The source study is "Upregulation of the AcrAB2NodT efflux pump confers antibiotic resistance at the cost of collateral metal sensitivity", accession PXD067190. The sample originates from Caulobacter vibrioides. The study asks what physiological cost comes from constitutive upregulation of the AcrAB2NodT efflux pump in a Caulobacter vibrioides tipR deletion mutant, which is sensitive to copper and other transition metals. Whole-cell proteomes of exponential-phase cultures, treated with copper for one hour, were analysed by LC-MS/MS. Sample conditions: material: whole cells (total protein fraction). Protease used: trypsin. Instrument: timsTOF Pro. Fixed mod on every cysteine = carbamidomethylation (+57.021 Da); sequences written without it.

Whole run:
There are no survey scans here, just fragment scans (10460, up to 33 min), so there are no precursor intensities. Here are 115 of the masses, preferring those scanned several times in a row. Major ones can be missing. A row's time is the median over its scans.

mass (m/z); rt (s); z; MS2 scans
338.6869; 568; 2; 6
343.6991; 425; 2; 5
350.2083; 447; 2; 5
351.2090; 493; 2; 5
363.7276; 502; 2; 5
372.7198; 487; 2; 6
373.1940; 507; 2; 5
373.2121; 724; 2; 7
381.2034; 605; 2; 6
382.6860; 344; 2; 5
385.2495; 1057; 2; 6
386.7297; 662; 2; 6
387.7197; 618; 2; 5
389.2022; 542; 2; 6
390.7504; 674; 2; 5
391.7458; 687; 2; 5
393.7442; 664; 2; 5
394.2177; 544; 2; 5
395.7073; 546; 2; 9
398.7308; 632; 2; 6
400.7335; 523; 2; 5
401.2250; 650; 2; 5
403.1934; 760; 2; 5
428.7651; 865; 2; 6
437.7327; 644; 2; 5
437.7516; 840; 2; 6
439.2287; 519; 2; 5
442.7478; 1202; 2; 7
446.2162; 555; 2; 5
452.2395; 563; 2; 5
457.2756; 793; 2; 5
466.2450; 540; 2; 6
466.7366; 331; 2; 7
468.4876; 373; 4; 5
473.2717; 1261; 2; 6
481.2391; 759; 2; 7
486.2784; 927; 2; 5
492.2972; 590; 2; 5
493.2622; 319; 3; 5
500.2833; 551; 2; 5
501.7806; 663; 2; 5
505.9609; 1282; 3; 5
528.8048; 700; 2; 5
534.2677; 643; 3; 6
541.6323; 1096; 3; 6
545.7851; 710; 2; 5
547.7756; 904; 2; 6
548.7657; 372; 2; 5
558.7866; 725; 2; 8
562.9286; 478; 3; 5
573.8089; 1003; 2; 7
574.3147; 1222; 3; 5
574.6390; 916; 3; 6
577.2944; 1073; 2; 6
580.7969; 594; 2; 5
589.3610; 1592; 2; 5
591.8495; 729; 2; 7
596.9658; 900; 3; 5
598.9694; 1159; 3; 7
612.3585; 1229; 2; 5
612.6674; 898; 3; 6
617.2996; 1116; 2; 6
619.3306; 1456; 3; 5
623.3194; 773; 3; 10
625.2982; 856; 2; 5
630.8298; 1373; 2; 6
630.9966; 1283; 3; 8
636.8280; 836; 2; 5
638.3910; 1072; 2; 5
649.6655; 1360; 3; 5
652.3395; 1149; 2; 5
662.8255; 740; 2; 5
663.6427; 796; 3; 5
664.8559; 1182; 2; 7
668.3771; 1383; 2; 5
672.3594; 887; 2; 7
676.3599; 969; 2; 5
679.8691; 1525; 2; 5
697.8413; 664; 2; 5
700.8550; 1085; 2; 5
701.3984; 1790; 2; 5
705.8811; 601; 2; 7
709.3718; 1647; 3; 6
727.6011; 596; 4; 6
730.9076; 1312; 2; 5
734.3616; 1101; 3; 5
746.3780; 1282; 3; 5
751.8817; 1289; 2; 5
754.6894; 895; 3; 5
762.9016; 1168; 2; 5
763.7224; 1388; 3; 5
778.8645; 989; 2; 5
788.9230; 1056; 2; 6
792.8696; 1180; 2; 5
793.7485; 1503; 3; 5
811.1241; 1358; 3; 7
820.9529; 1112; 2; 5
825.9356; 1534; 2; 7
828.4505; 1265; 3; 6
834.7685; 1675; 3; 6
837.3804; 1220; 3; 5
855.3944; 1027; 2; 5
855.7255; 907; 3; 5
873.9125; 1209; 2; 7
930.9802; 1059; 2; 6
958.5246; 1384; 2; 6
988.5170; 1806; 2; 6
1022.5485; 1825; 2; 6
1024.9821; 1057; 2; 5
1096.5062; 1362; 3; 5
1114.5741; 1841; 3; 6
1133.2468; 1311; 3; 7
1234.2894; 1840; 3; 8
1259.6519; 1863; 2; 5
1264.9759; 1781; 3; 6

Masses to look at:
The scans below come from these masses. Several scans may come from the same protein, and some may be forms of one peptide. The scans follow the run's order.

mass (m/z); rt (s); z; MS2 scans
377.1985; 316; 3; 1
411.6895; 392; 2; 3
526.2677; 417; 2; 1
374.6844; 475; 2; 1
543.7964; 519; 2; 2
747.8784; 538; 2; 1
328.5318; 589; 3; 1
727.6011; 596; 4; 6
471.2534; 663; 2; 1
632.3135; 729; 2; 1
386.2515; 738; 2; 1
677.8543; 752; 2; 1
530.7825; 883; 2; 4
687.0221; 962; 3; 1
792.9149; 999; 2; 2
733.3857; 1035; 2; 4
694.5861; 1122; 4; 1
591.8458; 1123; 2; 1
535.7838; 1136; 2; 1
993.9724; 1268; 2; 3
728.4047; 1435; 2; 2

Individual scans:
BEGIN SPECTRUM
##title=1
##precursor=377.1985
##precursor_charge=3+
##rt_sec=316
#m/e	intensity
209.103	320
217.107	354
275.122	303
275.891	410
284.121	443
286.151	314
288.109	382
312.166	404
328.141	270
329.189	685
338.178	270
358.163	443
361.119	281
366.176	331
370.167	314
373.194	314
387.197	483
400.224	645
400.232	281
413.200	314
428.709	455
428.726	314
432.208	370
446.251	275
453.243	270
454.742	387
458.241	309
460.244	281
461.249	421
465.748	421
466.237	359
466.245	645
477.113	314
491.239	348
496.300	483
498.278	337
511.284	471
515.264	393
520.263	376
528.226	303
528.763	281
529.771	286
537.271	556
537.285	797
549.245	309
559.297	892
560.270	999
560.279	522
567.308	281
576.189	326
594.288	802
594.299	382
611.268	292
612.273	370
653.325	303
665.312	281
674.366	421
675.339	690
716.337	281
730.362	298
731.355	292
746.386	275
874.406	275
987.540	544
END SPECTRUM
Candidate sequences:
1) AALEAHHAPGR: 0.99
Peak labels: 312.166: y3-NH3 | 329.189: y3 | 373.194: y7²⁺ | 400.232: y4 | 428.709: y8-H2O²⁺ | 520.263: y5-NH3 | 529.771: y10²⁺ | 537.285: y5 | 730.362: b7 | 874.406: y8

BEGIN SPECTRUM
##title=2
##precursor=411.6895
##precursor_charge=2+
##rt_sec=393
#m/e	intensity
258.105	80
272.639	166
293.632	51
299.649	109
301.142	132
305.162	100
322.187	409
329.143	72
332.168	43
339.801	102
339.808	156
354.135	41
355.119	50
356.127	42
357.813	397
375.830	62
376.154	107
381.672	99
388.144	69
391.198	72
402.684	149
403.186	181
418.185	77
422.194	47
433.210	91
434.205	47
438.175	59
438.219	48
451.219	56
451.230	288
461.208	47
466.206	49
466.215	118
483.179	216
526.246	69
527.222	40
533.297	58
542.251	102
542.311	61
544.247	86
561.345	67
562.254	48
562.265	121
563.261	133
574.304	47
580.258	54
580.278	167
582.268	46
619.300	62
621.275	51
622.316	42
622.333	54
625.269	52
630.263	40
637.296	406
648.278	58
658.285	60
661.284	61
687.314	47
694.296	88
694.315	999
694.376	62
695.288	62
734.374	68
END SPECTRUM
Candidate sequences:
1) QGGEEFR: 0.99
Peak labels: 305.162: y2-NH3 | 322.187: y2 | 402.684: p-H2O²⁺ | 434.205: y3-NH3 | 451.230: y3 | 483.179: b5-H2O | 562.265: y4-H2O | 580.278: y4 | 637.296: y5 | 694.315: y6

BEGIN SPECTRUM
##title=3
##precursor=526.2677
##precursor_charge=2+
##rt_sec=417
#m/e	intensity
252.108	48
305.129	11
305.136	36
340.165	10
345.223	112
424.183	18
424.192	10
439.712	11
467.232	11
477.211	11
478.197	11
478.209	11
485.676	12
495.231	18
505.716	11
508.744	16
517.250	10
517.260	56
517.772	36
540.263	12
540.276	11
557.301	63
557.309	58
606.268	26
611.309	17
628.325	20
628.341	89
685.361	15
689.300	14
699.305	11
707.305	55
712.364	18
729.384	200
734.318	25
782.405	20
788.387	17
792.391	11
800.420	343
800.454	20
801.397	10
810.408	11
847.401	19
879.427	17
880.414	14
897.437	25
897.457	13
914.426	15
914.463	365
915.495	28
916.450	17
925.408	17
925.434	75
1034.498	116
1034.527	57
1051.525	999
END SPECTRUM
Candidate sequences: unidentified

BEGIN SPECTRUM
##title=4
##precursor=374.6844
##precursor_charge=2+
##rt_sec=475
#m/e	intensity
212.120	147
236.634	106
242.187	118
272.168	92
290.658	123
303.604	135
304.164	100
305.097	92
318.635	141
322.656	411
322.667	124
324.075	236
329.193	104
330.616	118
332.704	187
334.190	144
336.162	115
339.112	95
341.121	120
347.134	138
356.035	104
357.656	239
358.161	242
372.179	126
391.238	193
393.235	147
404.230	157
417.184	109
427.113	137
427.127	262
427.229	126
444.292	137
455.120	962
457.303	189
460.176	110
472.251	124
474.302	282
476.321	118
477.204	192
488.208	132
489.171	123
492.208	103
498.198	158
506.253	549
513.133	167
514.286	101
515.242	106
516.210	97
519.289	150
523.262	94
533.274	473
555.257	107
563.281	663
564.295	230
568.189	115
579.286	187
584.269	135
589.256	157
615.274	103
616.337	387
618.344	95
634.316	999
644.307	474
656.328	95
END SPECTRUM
Candidate sequences:
1) NAGDMIK: 0.95
Peak labels: 242.187: y2-H2O | 391.238: y3 | 489.171: b5 | 563.281: y5 | 634.316: y6

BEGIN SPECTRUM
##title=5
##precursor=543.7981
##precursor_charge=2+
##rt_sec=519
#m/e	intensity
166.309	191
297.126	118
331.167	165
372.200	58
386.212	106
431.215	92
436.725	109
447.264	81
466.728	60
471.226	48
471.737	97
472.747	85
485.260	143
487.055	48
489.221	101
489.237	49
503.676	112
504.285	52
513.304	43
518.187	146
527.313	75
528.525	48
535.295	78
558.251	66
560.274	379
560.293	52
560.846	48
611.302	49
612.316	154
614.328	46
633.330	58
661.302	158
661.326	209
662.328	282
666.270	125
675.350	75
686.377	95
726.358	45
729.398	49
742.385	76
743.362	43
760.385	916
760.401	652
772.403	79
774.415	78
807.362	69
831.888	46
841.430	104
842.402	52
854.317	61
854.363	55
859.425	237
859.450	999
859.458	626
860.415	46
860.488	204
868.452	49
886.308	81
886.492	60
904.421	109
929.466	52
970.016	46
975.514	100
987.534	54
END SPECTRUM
Candidate sequences:
1) VQVVTAEQGR: 0.99
Peak labels: 331.167: y6²⁺ | 471.226: y4-H2O | 485.260: y9-H2O²⁺ | 489.237: y4 | 527.313: b5 | 535.295: p-NH3²⁺ | 560.274: y5 | 661.326: y6 | 742.385: y7-H2O | 743.362: y7-NH3 | 760.401: y7 | 859.458: y8 | 987.534: y9

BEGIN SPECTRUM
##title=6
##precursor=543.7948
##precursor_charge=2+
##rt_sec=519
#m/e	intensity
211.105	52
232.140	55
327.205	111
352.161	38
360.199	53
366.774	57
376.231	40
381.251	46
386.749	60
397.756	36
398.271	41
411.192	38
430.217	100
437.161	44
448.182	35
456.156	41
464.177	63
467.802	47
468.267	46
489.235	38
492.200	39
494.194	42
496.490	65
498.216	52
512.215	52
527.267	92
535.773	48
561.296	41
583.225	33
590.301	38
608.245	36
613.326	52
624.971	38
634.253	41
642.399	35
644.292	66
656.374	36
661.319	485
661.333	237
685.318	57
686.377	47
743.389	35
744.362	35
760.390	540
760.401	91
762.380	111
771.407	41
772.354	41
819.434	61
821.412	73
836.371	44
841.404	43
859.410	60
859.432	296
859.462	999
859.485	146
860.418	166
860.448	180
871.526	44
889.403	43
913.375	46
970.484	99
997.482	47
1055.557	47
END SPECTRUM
The same precursor as scan 5 and at about the same time. Recurring here: scan 5's y4, y6, y7 and y8.
Candidate sequences:
1) VQVVTAEQGR: 0.99
Peak labels: 211.105: b2-NH3 | 232.140: y2 | 327.205: b3 | 360.199: y3 | 489.235: y4 | 644.292: y6-NH3 | 661.333: y6 | 760.390: y7 | 859.462: y8 | 970.484: y9-NH3

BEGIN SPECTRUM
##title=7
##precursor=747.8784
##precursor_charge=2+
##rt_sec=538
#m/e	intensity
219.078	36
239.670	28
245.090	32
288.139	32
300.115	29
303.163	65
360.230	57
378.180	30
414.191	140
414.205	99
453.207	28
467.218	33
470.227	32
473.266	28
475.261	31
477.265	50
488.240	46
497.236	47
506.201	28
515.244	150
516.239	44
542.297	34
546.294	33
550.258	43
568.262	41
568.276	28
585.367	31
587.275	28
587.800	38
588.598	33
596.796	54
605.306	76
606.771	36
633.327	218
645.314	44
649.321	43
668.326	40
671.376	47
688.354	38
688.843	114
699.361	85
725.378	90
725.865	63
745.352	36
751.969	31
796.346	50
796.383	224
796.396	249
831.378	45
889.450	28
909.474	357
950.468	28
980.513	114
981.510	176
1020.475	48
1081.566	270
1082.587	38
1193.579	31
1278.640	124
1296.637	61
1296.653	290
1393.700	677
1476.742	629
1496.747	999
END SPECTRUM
Candidate sequences:
1) TPSQTALYSADGKR: 0.99
Peak labels: 360.230: y3 | 414.205: b4 | 475.261: y4 | 497.236: b5-H2O | 515.244: b5 | 546.294: y5 | 568.276: b6-H2O | 596.796: y11-NH3²⁺ | 605.306: y11²⁺ | 633.327: y6 | 688.354: y13-H2O²⁺ | 688.843: y13-NH3²⁺ | 699.361: b7 | 796.396: y7 | 909.474: y8 | 980.513: y9 | 1081.566: y10 | 1278.640: y12-H2O | 1296.653: y12 | 1393.700: y13

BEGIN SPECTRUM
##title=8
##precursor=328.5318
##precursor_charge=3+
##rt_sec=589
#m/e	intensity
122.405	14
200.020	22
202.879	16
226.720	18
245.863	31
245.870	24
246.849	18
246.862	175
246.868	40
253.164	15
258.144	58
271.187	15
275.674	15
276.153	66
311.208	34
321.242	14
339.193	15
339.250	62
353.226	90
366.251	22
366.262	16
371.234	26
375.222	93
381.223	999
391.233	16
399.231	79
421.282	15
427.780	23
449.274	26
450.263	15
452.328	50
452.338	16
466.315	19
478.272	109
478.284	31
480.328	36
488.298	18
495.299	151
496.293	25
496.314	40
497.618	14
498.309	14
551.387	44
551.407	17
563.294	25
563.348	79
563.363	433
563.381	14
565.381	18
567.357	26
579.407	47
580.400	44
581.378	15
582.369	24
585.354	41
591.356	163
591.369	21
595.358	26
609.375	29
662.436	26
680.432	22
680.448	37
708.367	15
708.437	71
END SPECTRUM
Candidate sequences:
1) ELRPIVEK: 0.99
Peak labels: 258.144: y2-H2O | 276.153: y2 | 371.234: y6²⁺ | 375.222: y3 | 381.223: b3-H2O | 399.231: b3 | 427.780: y7²⁺ | 466.315: internal RPIV | 478.272: b4-H2O | 480.328: internal LRPI | 488.298: y4 | 496.293: b4 | 567.357: y5-H2O | 581.378: a5 | 585.354: y5 | 591.356: b5-H2O | 609.375: b5 | 708.437: b6

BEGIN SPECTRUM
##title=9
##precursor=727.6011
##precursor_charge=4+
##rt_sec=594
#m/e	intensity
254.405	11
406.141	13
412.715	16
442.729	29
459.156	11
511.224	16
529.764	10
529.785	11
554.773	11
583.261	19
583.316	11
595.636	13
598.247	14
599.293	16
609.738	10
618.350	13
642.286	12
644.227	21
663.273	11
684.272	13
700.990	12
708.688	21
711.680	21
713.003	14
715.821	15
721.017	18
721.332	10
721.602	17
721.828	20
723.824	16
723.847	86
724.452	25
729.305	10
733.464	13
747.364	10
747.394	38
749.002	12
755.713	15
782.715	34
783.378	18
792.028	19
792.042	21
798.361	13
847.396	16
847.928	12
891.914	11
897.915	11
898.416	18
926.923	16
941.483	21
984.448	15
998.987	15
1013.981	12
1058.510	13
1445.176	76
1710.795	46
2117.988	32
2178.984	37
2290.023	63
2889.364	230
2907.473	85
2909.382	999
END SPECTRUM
Candidate sequences:
1) SMNNVGRPTRPEAANDAANGHETLTGAR: 0.90
Peak labels: 442.729: y8²⁺ | 554.773: y11-H2O²⁺ | 599.293: y12²⁺ | 618.350: y6 | 721.017: b21³⁺ | 747.394: y7 | 847.396: b16-NH3²⁺ | 897.915: y18²⁺ | 898.416: y18²⁺ 13C | 926.923: b18²⁺ | 941.483: y9 | 1710.795: b16 | 2290.023: b22

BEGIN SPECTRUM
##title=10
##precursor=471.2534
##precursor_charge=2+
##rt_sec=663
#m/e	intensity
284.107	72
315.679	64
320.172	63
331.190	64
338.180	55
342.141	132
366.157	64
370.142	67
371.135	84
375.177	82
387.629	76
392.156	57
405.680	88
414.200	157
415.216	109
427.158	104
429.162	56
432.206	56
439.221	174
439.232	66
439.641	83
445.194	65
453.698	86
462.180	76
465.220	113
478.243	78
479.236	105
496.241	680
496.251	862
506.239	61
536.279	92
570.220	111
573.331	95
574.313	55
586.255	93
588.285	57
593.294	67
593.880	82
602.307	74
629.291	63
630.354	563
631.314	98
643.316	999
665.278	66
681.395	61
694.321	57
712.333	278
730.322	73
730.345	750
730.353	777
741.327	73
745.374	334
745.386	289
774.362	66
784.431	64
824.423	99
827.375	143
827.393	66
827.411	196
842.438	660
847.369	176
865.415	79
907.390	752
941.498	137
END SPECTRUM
Candidate sequences:
1) VPDGPLTSR: 0.99
Peak labels: 315.679: y6²⁺ | 573.331: y5 | 630.354: y6 | 745.386: y7 | 824.423: y8-H2O | 842.438: y8 | 941.498: p

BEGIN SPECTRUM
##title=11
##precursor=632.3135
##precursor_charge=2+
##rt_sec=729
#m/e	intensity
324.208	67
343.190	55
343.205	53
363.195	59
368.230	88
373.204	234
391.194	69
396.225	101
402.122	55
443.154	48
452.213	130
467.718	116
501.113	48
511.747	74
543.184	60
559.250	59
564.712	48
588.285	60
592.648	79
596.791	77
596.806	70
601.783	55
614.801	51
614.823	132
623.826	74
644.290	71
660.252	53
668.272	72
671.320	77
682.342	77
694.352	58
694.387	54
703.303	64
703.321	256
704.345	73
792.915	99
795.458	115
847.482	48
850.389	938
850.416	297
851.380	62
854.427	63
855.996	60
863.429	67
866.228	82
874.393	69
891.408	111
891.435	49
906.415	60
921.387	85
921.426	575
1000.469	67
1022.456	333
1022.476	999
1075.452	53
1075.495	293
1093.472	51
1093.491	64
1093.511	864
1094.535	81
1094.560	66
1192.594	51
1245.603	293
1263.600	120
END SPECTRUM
Candidate sequences:
1) AVATAFNDTPEK: 0.99
Peak labels: 343.190: b4 | 373.204: y3 | 391.194: internal ATAF | 396.225: b5-H2O | 452.213: y8-H2O²⁺ | 511.747: y9²⁺ | 588.285: y11-NH3²⁺ | 596.791: y11²⁺ | 703.321: y6 | 850.389: y7 | 874.393: b9-NH3 | 891.408: b9 | 921.426: y8 | 1022.476: y9 | 1075.495: y10-H2O | 1093.511: y10 | 1192.594: y11

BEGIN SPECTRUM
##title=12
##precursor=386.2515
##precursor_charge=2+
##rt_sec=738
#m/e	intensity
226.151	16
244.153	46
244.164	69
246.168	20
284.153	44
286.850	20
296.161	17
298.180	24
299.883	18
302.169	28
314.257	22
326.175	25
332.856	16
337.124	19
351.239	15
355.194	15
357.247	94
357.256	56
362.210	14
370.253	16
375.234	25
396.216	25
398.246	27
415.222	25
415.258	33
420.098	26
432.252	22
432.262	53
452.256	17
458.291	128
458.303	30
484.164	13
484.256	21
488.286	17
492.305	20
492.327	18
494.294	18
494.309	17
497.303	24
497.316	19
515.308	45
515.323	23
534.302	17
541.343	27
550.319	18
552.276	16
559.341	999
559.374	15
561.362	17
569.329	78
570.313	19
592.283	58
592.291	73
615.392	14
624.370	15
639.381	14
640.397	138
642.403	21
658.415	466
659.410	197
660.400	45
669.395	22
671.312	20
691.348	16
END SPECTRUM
Candidate sequences:
1) IVTTLPK: 0.98
Peak labels: 244.164: y2 | 302.169: internal VTT | 357.247: y3 | 415.258: b4 | 458.303: y4 | 541.343: y5-H2O | 559.341: y5 | 640.397: y6-H2O | 658.415: y6

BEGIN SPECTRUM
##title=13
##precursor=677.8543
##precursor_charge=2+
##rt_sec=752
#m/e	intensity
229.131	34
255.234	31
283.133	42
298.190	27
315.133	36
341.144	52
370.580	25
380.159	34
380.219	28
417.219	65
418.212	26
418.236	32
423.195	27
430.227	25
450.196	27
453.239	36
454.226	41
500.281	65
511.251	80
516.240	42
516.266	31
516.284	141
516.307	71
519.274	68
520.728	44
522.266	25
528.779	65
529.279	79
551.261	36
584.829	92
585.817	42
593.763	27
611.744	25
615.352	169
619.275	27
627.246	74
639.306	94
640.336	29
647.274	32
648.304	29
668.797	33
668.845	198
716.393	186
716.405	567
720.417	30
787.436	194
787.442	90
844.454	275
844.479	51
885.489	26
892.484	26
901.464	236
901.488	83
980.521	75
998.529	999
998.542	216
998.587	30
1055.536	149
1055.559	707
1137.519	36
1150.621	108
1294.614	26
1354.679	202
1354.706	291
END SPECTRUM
Candidate sequences:
1) ADIGPGGATVVNQR: 0.99
Peak labels: 417.219: y3 | 454.226: b5 | 511.251: b6 | 516.284: y4 | 519.274: y11-H2O²⁺ | 584.829: y12²⁺ | 615.352: y5 | 639.306: b8 | 668.845: p-H2O²⁺ | 716.405: y6 | 787.442: y7 | 844.454: y8 | 901.488: y9 | 980.521: y10-H2O | 998.542: y10 | 1055.559: y11 | 1150.621: y12-H2O | 1354.706: p

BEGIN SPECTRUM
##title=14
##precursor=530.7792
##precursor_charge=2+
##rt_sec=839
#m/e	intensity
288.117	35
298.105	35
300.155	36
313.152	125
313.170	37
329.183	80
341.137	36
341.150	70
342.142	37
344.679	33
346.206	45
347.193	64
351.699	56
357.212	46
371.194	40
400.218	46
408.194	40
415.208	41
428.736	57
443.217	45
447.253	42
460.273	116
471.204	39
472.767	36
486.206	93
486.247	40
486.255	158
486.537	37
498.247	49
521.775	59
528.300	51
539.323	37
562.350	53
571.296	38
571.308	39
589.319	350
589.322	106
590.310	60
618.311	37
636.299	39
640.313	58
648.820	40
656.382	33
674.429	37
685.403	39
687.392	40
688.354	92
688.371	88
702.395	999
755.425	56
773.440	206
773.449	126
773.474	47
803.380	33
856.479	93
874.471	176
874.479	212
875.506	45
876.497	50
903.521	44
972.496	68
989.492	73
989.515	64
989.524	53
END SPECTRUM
Candidate sequences:
1) ADTALELEAK: 0.99
Peak labels: 288.117: b3 | 329.183: y3-H2O | 341.150: b4-H2O | 347.193: y3 | 351.699: y6²⁺ | 428.736: y8-H2O²⁺ | 460.273: y4 | 486.255: y9-H2O²⁺ | 521.775: p-H2O²⁺ | 571.308: y5-H2O | 589.319: y5 | 702.395: y6 | 755.425: y7-H2O | 773.440: y7 | 856.479: y8-H2O | 874.479: y8 | 972.496: y9-NH3 | 989.515: y9

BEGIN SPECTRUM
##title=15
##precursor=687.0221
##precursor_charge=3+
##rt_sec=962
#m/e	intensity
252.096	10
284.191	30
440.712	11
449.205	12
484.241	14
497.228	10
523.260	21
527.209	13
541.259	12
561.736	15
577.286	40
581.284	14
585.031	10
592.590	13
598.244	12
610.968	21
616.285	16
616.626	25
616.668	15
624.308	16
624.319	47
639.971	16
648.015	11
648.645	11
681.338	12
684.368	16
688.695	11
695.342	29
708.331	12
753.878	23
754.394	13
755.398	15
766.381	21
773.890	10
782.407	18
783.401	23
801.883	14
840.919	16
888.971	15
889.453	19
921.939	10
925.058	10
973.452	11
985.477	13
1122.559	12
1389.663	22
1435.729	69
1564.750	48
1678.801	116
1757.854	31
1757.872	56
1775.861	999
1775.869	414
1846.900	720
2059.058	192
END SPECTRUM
Candidate sequences:
1) VIAPDGAADKIQNAATGQYR: 0.99
Peak labels: 440.712: y8²⁺ | 449.205: y3-NH3 | 523.260: y4 | 527.209: internal PDGAAD | 624.308: y5 | 681.338: p-NH3³⁺ | 695.342: y6 | 753.878: y14²⁺ | 766.381: y7 | 773.890: y15-NH3²⁺ | 782.407: y15²⁺ | 1435.729: b15 | 1678.801: y16 | 1757.854: y17-H2O | 1775.869: y17 | 1846.900: y18 | 2059.058: p

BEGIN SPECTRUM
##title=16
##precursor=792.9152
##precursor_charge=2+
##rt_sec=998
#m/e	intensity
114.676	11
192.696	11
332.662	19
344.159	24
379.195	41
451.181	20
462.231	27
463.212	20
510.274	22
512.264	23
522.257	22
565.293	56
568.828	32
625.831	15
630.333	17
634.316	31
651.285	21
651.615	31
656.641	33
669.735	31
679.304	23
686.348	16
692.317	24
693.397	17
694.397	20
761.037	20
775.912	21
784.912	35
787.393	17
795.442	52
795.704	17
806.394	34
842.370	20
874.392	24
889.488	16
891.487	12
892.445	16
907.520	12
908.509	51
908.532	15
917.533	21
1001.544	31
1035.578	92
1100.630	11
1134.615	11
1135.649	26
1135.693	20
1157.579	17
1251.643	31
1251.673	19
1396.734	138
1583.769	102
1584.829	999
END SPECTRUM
Candidate sequences:
1) STFDVQLTKPGTYK: 0.90
Peak labels: 451.181: b4 | 565.293: y5 | 693.397: y6 | 892.445: b8 | 907.520: y8 | 1035.578: y9 | 1157.579: b11-NH3 | 1396.734: y12 | 1584.829: p

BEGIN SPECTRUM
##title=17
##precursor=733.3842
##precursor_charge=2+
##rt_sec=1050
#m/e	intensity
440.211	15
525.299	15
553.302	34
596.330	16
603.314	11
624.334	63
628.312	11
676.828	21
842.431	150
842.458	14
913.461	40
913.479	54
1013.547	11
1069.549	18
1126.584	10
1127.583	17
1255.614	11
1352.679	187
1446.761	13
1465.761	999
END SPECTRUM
Candidate sequences:
1) LPEGGVAPAAADELR: 0.99
Peak labels: 440.211: internal PEGGV | 525.299: a6 | 553.302: b6 | 603.314: y5 | 624.334: b7 | 628.312: y13²⁺ | 842.431: y8 | 913.479: y9 | 1069.549: y11 | 1126.584: y12 | 1255.614: y13 | 1352.679: y14 | 1465.761: p

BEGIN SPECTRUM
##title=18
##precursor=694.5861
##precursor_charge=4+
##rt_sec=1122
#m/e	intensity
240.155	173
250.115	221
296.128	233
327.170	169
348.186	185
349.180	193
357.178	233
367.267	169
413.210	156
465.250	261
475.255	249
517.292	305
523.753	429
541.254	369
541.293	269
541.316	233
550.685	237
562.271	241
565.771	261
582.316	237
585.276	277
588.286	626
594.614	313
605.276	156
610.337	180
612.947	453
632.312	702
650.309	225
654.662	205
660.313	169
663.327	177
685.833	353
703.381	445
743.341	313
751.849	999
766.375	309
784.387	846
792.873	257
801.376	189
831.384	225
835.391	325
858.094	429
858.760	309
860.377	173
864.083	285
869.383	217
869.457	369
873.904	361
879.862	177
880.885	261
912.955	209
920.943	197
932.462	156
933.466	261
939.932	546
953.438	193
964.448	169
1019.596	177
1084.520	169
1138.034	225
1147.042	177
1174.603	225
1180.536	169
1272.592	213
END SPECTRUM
Candidate sequences:
1) DAGLKPSDINYVNAHGTSTMADGIEAK: 0.90
Peak labels: 357.178: b4 | 517.292: y5 | 562.271: y11²⁺ | 582.316: b6 | 650.309: y13-H2O²⁺ | 685.833: b13-NH3²⁺ | 743.341: y15-NH3²⁺ | 751.849: y15²⁺ | 766.375: b8-H2O | 784.387: b8 | 792.873: y16-NH3²⁺ | 801.376: y16²⁺ | 873.904: y17-H2O²⁺ | 920.943: b18²⁺ | 939.932: y18²⁺ | 1180.536: y12

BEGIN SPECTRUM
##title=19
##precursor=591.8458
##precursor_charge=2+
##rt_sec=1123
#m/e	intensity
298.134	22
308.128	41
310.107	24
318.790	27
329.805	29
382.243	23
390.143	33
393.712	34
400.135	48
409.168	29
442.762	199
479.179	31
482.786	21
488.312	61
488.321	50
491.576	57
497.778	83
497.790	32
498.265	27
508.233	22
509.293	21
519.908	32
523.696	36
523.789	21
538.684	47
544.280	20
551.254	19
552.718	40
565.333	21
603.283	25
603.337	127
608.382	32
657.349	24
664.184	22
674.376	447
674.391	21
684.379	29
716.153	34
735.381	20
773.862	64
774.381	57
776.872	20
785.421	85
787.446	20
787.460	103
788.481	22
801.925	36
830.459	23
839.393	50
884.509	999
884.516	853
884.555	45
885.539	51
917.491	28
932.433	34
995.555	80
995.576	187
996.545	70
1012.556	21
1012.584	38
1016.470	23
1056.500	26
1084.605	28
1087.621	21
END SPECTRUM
Candidate sequences:
1) VAQPIADVITR: 0.99
Peak labels: 442.762: y8²⁺ | 488.321: y4 | 497.790: y9-H2O²⁺ | 603.337: y5 | 657.349: y6-NH3 | 674.376: y6 | 787.460: y7 | 884.516: y8 | 995.555: y9-NH3 | 1012.584: y9

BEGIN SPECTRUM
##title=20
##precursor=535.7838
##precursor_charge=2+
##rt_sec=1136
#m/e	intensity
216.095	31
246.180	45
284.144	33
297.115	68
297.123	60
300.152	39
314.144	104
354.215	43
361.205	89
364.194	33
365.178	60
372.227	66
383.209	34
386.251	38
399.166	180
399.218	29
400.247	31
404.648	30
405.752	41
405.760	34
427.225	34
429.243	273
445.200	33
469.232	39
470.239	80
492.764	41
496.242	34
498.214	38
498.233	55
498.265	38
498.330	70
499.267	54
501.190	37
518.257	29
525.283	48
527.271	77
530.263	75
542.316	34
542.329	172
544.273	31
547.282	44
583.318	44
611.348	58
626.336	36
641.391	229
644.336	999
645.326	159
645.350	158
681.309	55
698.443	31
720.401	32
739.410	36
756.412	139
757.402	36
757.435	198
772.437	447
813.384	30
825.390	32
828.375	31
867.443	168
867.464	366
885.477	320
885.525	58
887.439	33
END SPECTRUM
Candidate sequences:
1) GQQLPWDVK: 0.99
Peak labels: 246.180: y2 | 297.123: b3-NH3 | 314.144: b3 | 361.205: y3 | 399.166: internal PWD | 427.225: b4 | 498.233: internal PWDV | 498.265: y8-H2O²⁺ | 527.271: p-NH3²⁺ | 530.263: y4-NH3 | 547.282: y4 | 626.336: y5-H2O | 644.336: y5 | 739.410: y6-H2O | 757.435: y6 | 825.390: b7 | 867.464: y7-H2O | 885.477: y7

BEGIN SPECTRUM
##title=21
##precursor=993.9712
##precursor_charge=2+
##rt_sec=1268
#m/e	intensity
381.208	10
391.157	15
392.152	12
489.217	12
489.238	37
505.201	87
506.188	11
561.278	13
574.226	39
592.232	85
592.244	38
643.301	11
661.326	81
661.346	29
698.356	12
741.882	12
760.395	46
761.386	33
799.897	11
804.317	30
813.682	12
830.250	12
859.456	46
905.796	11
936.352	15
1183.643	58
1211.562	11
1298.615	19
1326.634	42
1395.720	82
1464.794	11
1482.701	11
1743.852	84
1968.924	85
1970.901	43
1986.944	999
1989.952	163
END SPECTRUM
Against scan 5, this peptide measures about 900.35 Da heavier. The peaks in common include scan 5's y4, y6, y7 and y8.
Candidate sequences:
1) NEFNSPDPVQVVTAEQGR: 0.99
Peak labels: 391.157: b3 | 489.238: y4 | 505.201: b4 | 574.226: b5-H2O | 592.232: b5 | 661.326: y6 | 698.356: y13²⁺ | 741.882: y14²⁺ | 760.395: y7 | 804.317: b7 | 859.456: y8 | 1183.643: y11 | 1326.634: b12 | 1395.720: y13 | 1743.852: y16 | 1986.944: p

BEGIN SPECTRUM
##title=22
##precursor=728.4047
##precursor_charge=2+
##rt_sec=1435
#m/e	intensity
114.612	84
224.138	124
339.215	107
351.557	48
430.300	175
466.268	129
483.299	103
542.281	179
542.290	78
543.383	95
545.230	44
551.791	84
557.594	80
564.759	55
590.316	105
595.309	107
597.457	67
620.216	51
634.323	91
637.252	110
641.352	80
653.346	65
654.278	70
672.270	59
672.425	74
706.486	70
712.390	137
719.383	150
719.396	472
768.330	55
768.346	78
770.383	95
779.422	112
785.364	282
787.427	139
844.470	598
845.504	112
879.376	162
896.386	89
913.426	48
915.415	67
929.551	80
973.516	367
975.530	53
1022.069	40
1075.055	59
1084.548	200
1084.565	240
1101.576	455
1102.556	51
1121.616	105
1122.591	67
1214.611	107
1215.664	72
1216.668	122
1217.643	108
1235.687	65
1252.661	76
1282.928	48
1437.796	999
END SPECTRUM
Candidate sequences:
1) QLIQEGDEILLGK: 0.99
Peak labels: 224.138: b2-H2O | 430.300: y4 | 466.268: b4-NH3 | 483.299: b4 | 542.290: y10-H2O²⁺ | 543.383: y5 | 595.309: b5-NH3 | 672.425: y6 | 719.396: p-H2O²⁺ | 844.470: y8 | 896.386: b8-NH3 | 913.426: b8 | 973.516: y9 | 1084.548: y10-NH3 | 1101.576: y10 | 1252.661: b11

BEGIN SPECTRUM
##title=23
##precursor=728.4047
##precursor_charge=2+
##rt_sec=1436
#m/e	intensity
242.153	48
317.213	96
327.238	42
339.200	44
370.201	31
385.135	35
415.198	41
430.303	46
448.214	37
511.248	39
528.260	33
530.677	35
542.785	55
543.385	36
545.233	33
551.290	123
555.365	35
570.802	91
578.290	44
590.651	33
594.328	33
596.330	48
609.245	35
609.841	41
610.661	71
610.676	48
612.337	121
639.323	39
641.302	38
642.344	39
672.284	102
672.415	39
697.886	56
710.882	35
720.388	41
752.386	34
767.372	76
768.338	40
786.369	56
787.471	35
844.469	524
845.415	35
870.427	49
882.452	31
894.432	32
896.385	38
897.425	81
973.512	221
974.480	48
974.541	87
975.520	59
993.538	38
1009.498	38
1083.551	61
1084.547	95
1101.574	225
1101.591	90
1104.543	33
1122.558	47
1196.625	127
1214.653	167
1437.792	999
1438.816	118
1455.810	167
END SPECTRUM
The same precursor as scan 22 and at about the same time. Recurring here: that scan's y4, y5, y8, y9 and y10.
Candidate sequences:
1) QLIQEGDEILLGK: 0.99
Peak labels: 242.153: b2 | 317.213: y3 | 327.238: a3 | 430.303: y4 | 542.785: y10-NH3²⁺ | 543.385: y5 | 551.290: y10²⁺ | 594.328: b5-H2O | 612.337: b5 | 767.372: b7-NH3 | 787.471: y7 | 844.469: y8 | 896.385: b8-NH3 | 973.512: y9 | 1009.498: b9-NH3 | 1083.551: y10-H2O | 1084.547: y10-NH3 | 1101.574: y10 | 1122.558: b10-NH3 | 1214.653: y11

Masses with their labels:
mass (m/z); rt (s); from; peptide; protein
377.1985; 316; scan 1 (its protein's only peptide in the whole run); AALEAHHAPGR; trpC (rests on one peptide)
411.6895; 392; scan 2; QGGEEFR; TonB-dependent receptor (Q9A995)
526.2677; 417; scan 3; unknown; -
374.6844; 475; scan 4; NAGDMIK; atpG
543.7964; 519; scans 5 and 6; VQVVTAEQGR; TonB-dependent receptor (Q9A995)
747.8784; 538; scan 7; TPSQTALYSADGKR; Dipeptidyl peptidase IV (Q9A6E0)
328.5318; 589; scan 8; ELRPIVEK; rplQ
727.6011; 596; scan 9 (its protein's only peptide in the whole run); SMNNVGRPTRPEAANDAANGHETLTGAR; gcvPB (rests on one peptide)
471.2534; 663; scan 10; VPDGPLTSR; ferredoxin--NADP(+) reductase (Q9A3J6)
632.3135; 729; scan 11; AVATAFNDTPEK; 3-oxoacyl-[acyl-carrier-protein] synthase 2 (Q9A7P2)
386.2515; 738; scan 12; IVTTLPK; rplQ
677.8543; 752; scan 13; ADIGPGGATVVNQR; Dipeptidyl peptidase IV (Q9A6E0)
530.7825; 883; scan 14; ADTALELEAK; 3-oxoacyl-[acyl-carrier-protein] synthase 2 (Q9A7P2)
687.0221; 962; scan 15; VIAPDGAADKIQNAATGQYR; DUF4198 domain-containing protein (Q9A3Y9)
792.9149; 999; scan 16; STFDVQLTKPGTYK; DUF4198 domain-containing protein (Q9A3Y9)
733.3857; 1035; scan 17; LPEGGVAPAAADELR; Signal peptide peptidase SppA (Q9A9P7)
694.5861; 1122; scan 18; DAGLKPSDINYVNAHGTSTMADGIEAK; 3-oxoacyl-[acyl-carrier-protein] synthase 2 (Q9A7P2)
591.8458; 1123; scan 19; VAQPIADVITR; atpG
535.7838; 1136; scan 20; GQQLPWDVK; TonB-dependent receptor (Q9A995)
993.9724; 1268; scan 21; NEFNSPDPVQVVTAEQGR; TonB-dependent receptor (Q9A995)
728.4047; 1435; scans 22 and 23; QLIQEGDEILLGK; ferredoxin--NADP(+) reductase (Q9A3J6)

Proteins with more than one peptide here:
- Scans 2, 5, 6, 20 and 21: 4 peptides of TonB-dependent receptor (CC_1099, Q9A995). These scans cover residues 77-94, 223-229 and 845-853 of its 1001 residues.
- Scans 4 and 19: 2 peptides of ATP synthase gamma chain (atpG, Q9A2V8). These scans cover residues 152-162 and 257-263 of its 291 residues.
- Scans 7 and 13: 2 peptides of Dipeptidyl peptidase IV (CC_2154, Q9A6E0). These scans cover residues 236-249 and 447-460 of its 738 residues.
- Scans 8 and 12: 2 peptides of Large ribosomal subunit protein bL17 (rplQ, Q9A8S8). These scans cover residues 34-40 and 43-50 of its 137 residues.
- Scans 10, 22 and 23: 2 peptides of ferredoxin--NADP(+) reductase (CC_3208, Q9A3J6). These scans cover residues 78-86 and 88-100 of its 265 residues.
- Scans 11, 14 and 18: 3 peptides of 3-oxoacyl-[acyl-carrier-protein] synthase 2 (CC_1678, Q9A7P2). These scans cover residues 129-138, 221-232 and 304-330 of its 426 residues.
- Scans 15 and 16: 2 peptides of DUF4198 domain-containing protein (CC_3061, Q9A3Y9). These scans cover residues 26-59 of its 247 residues.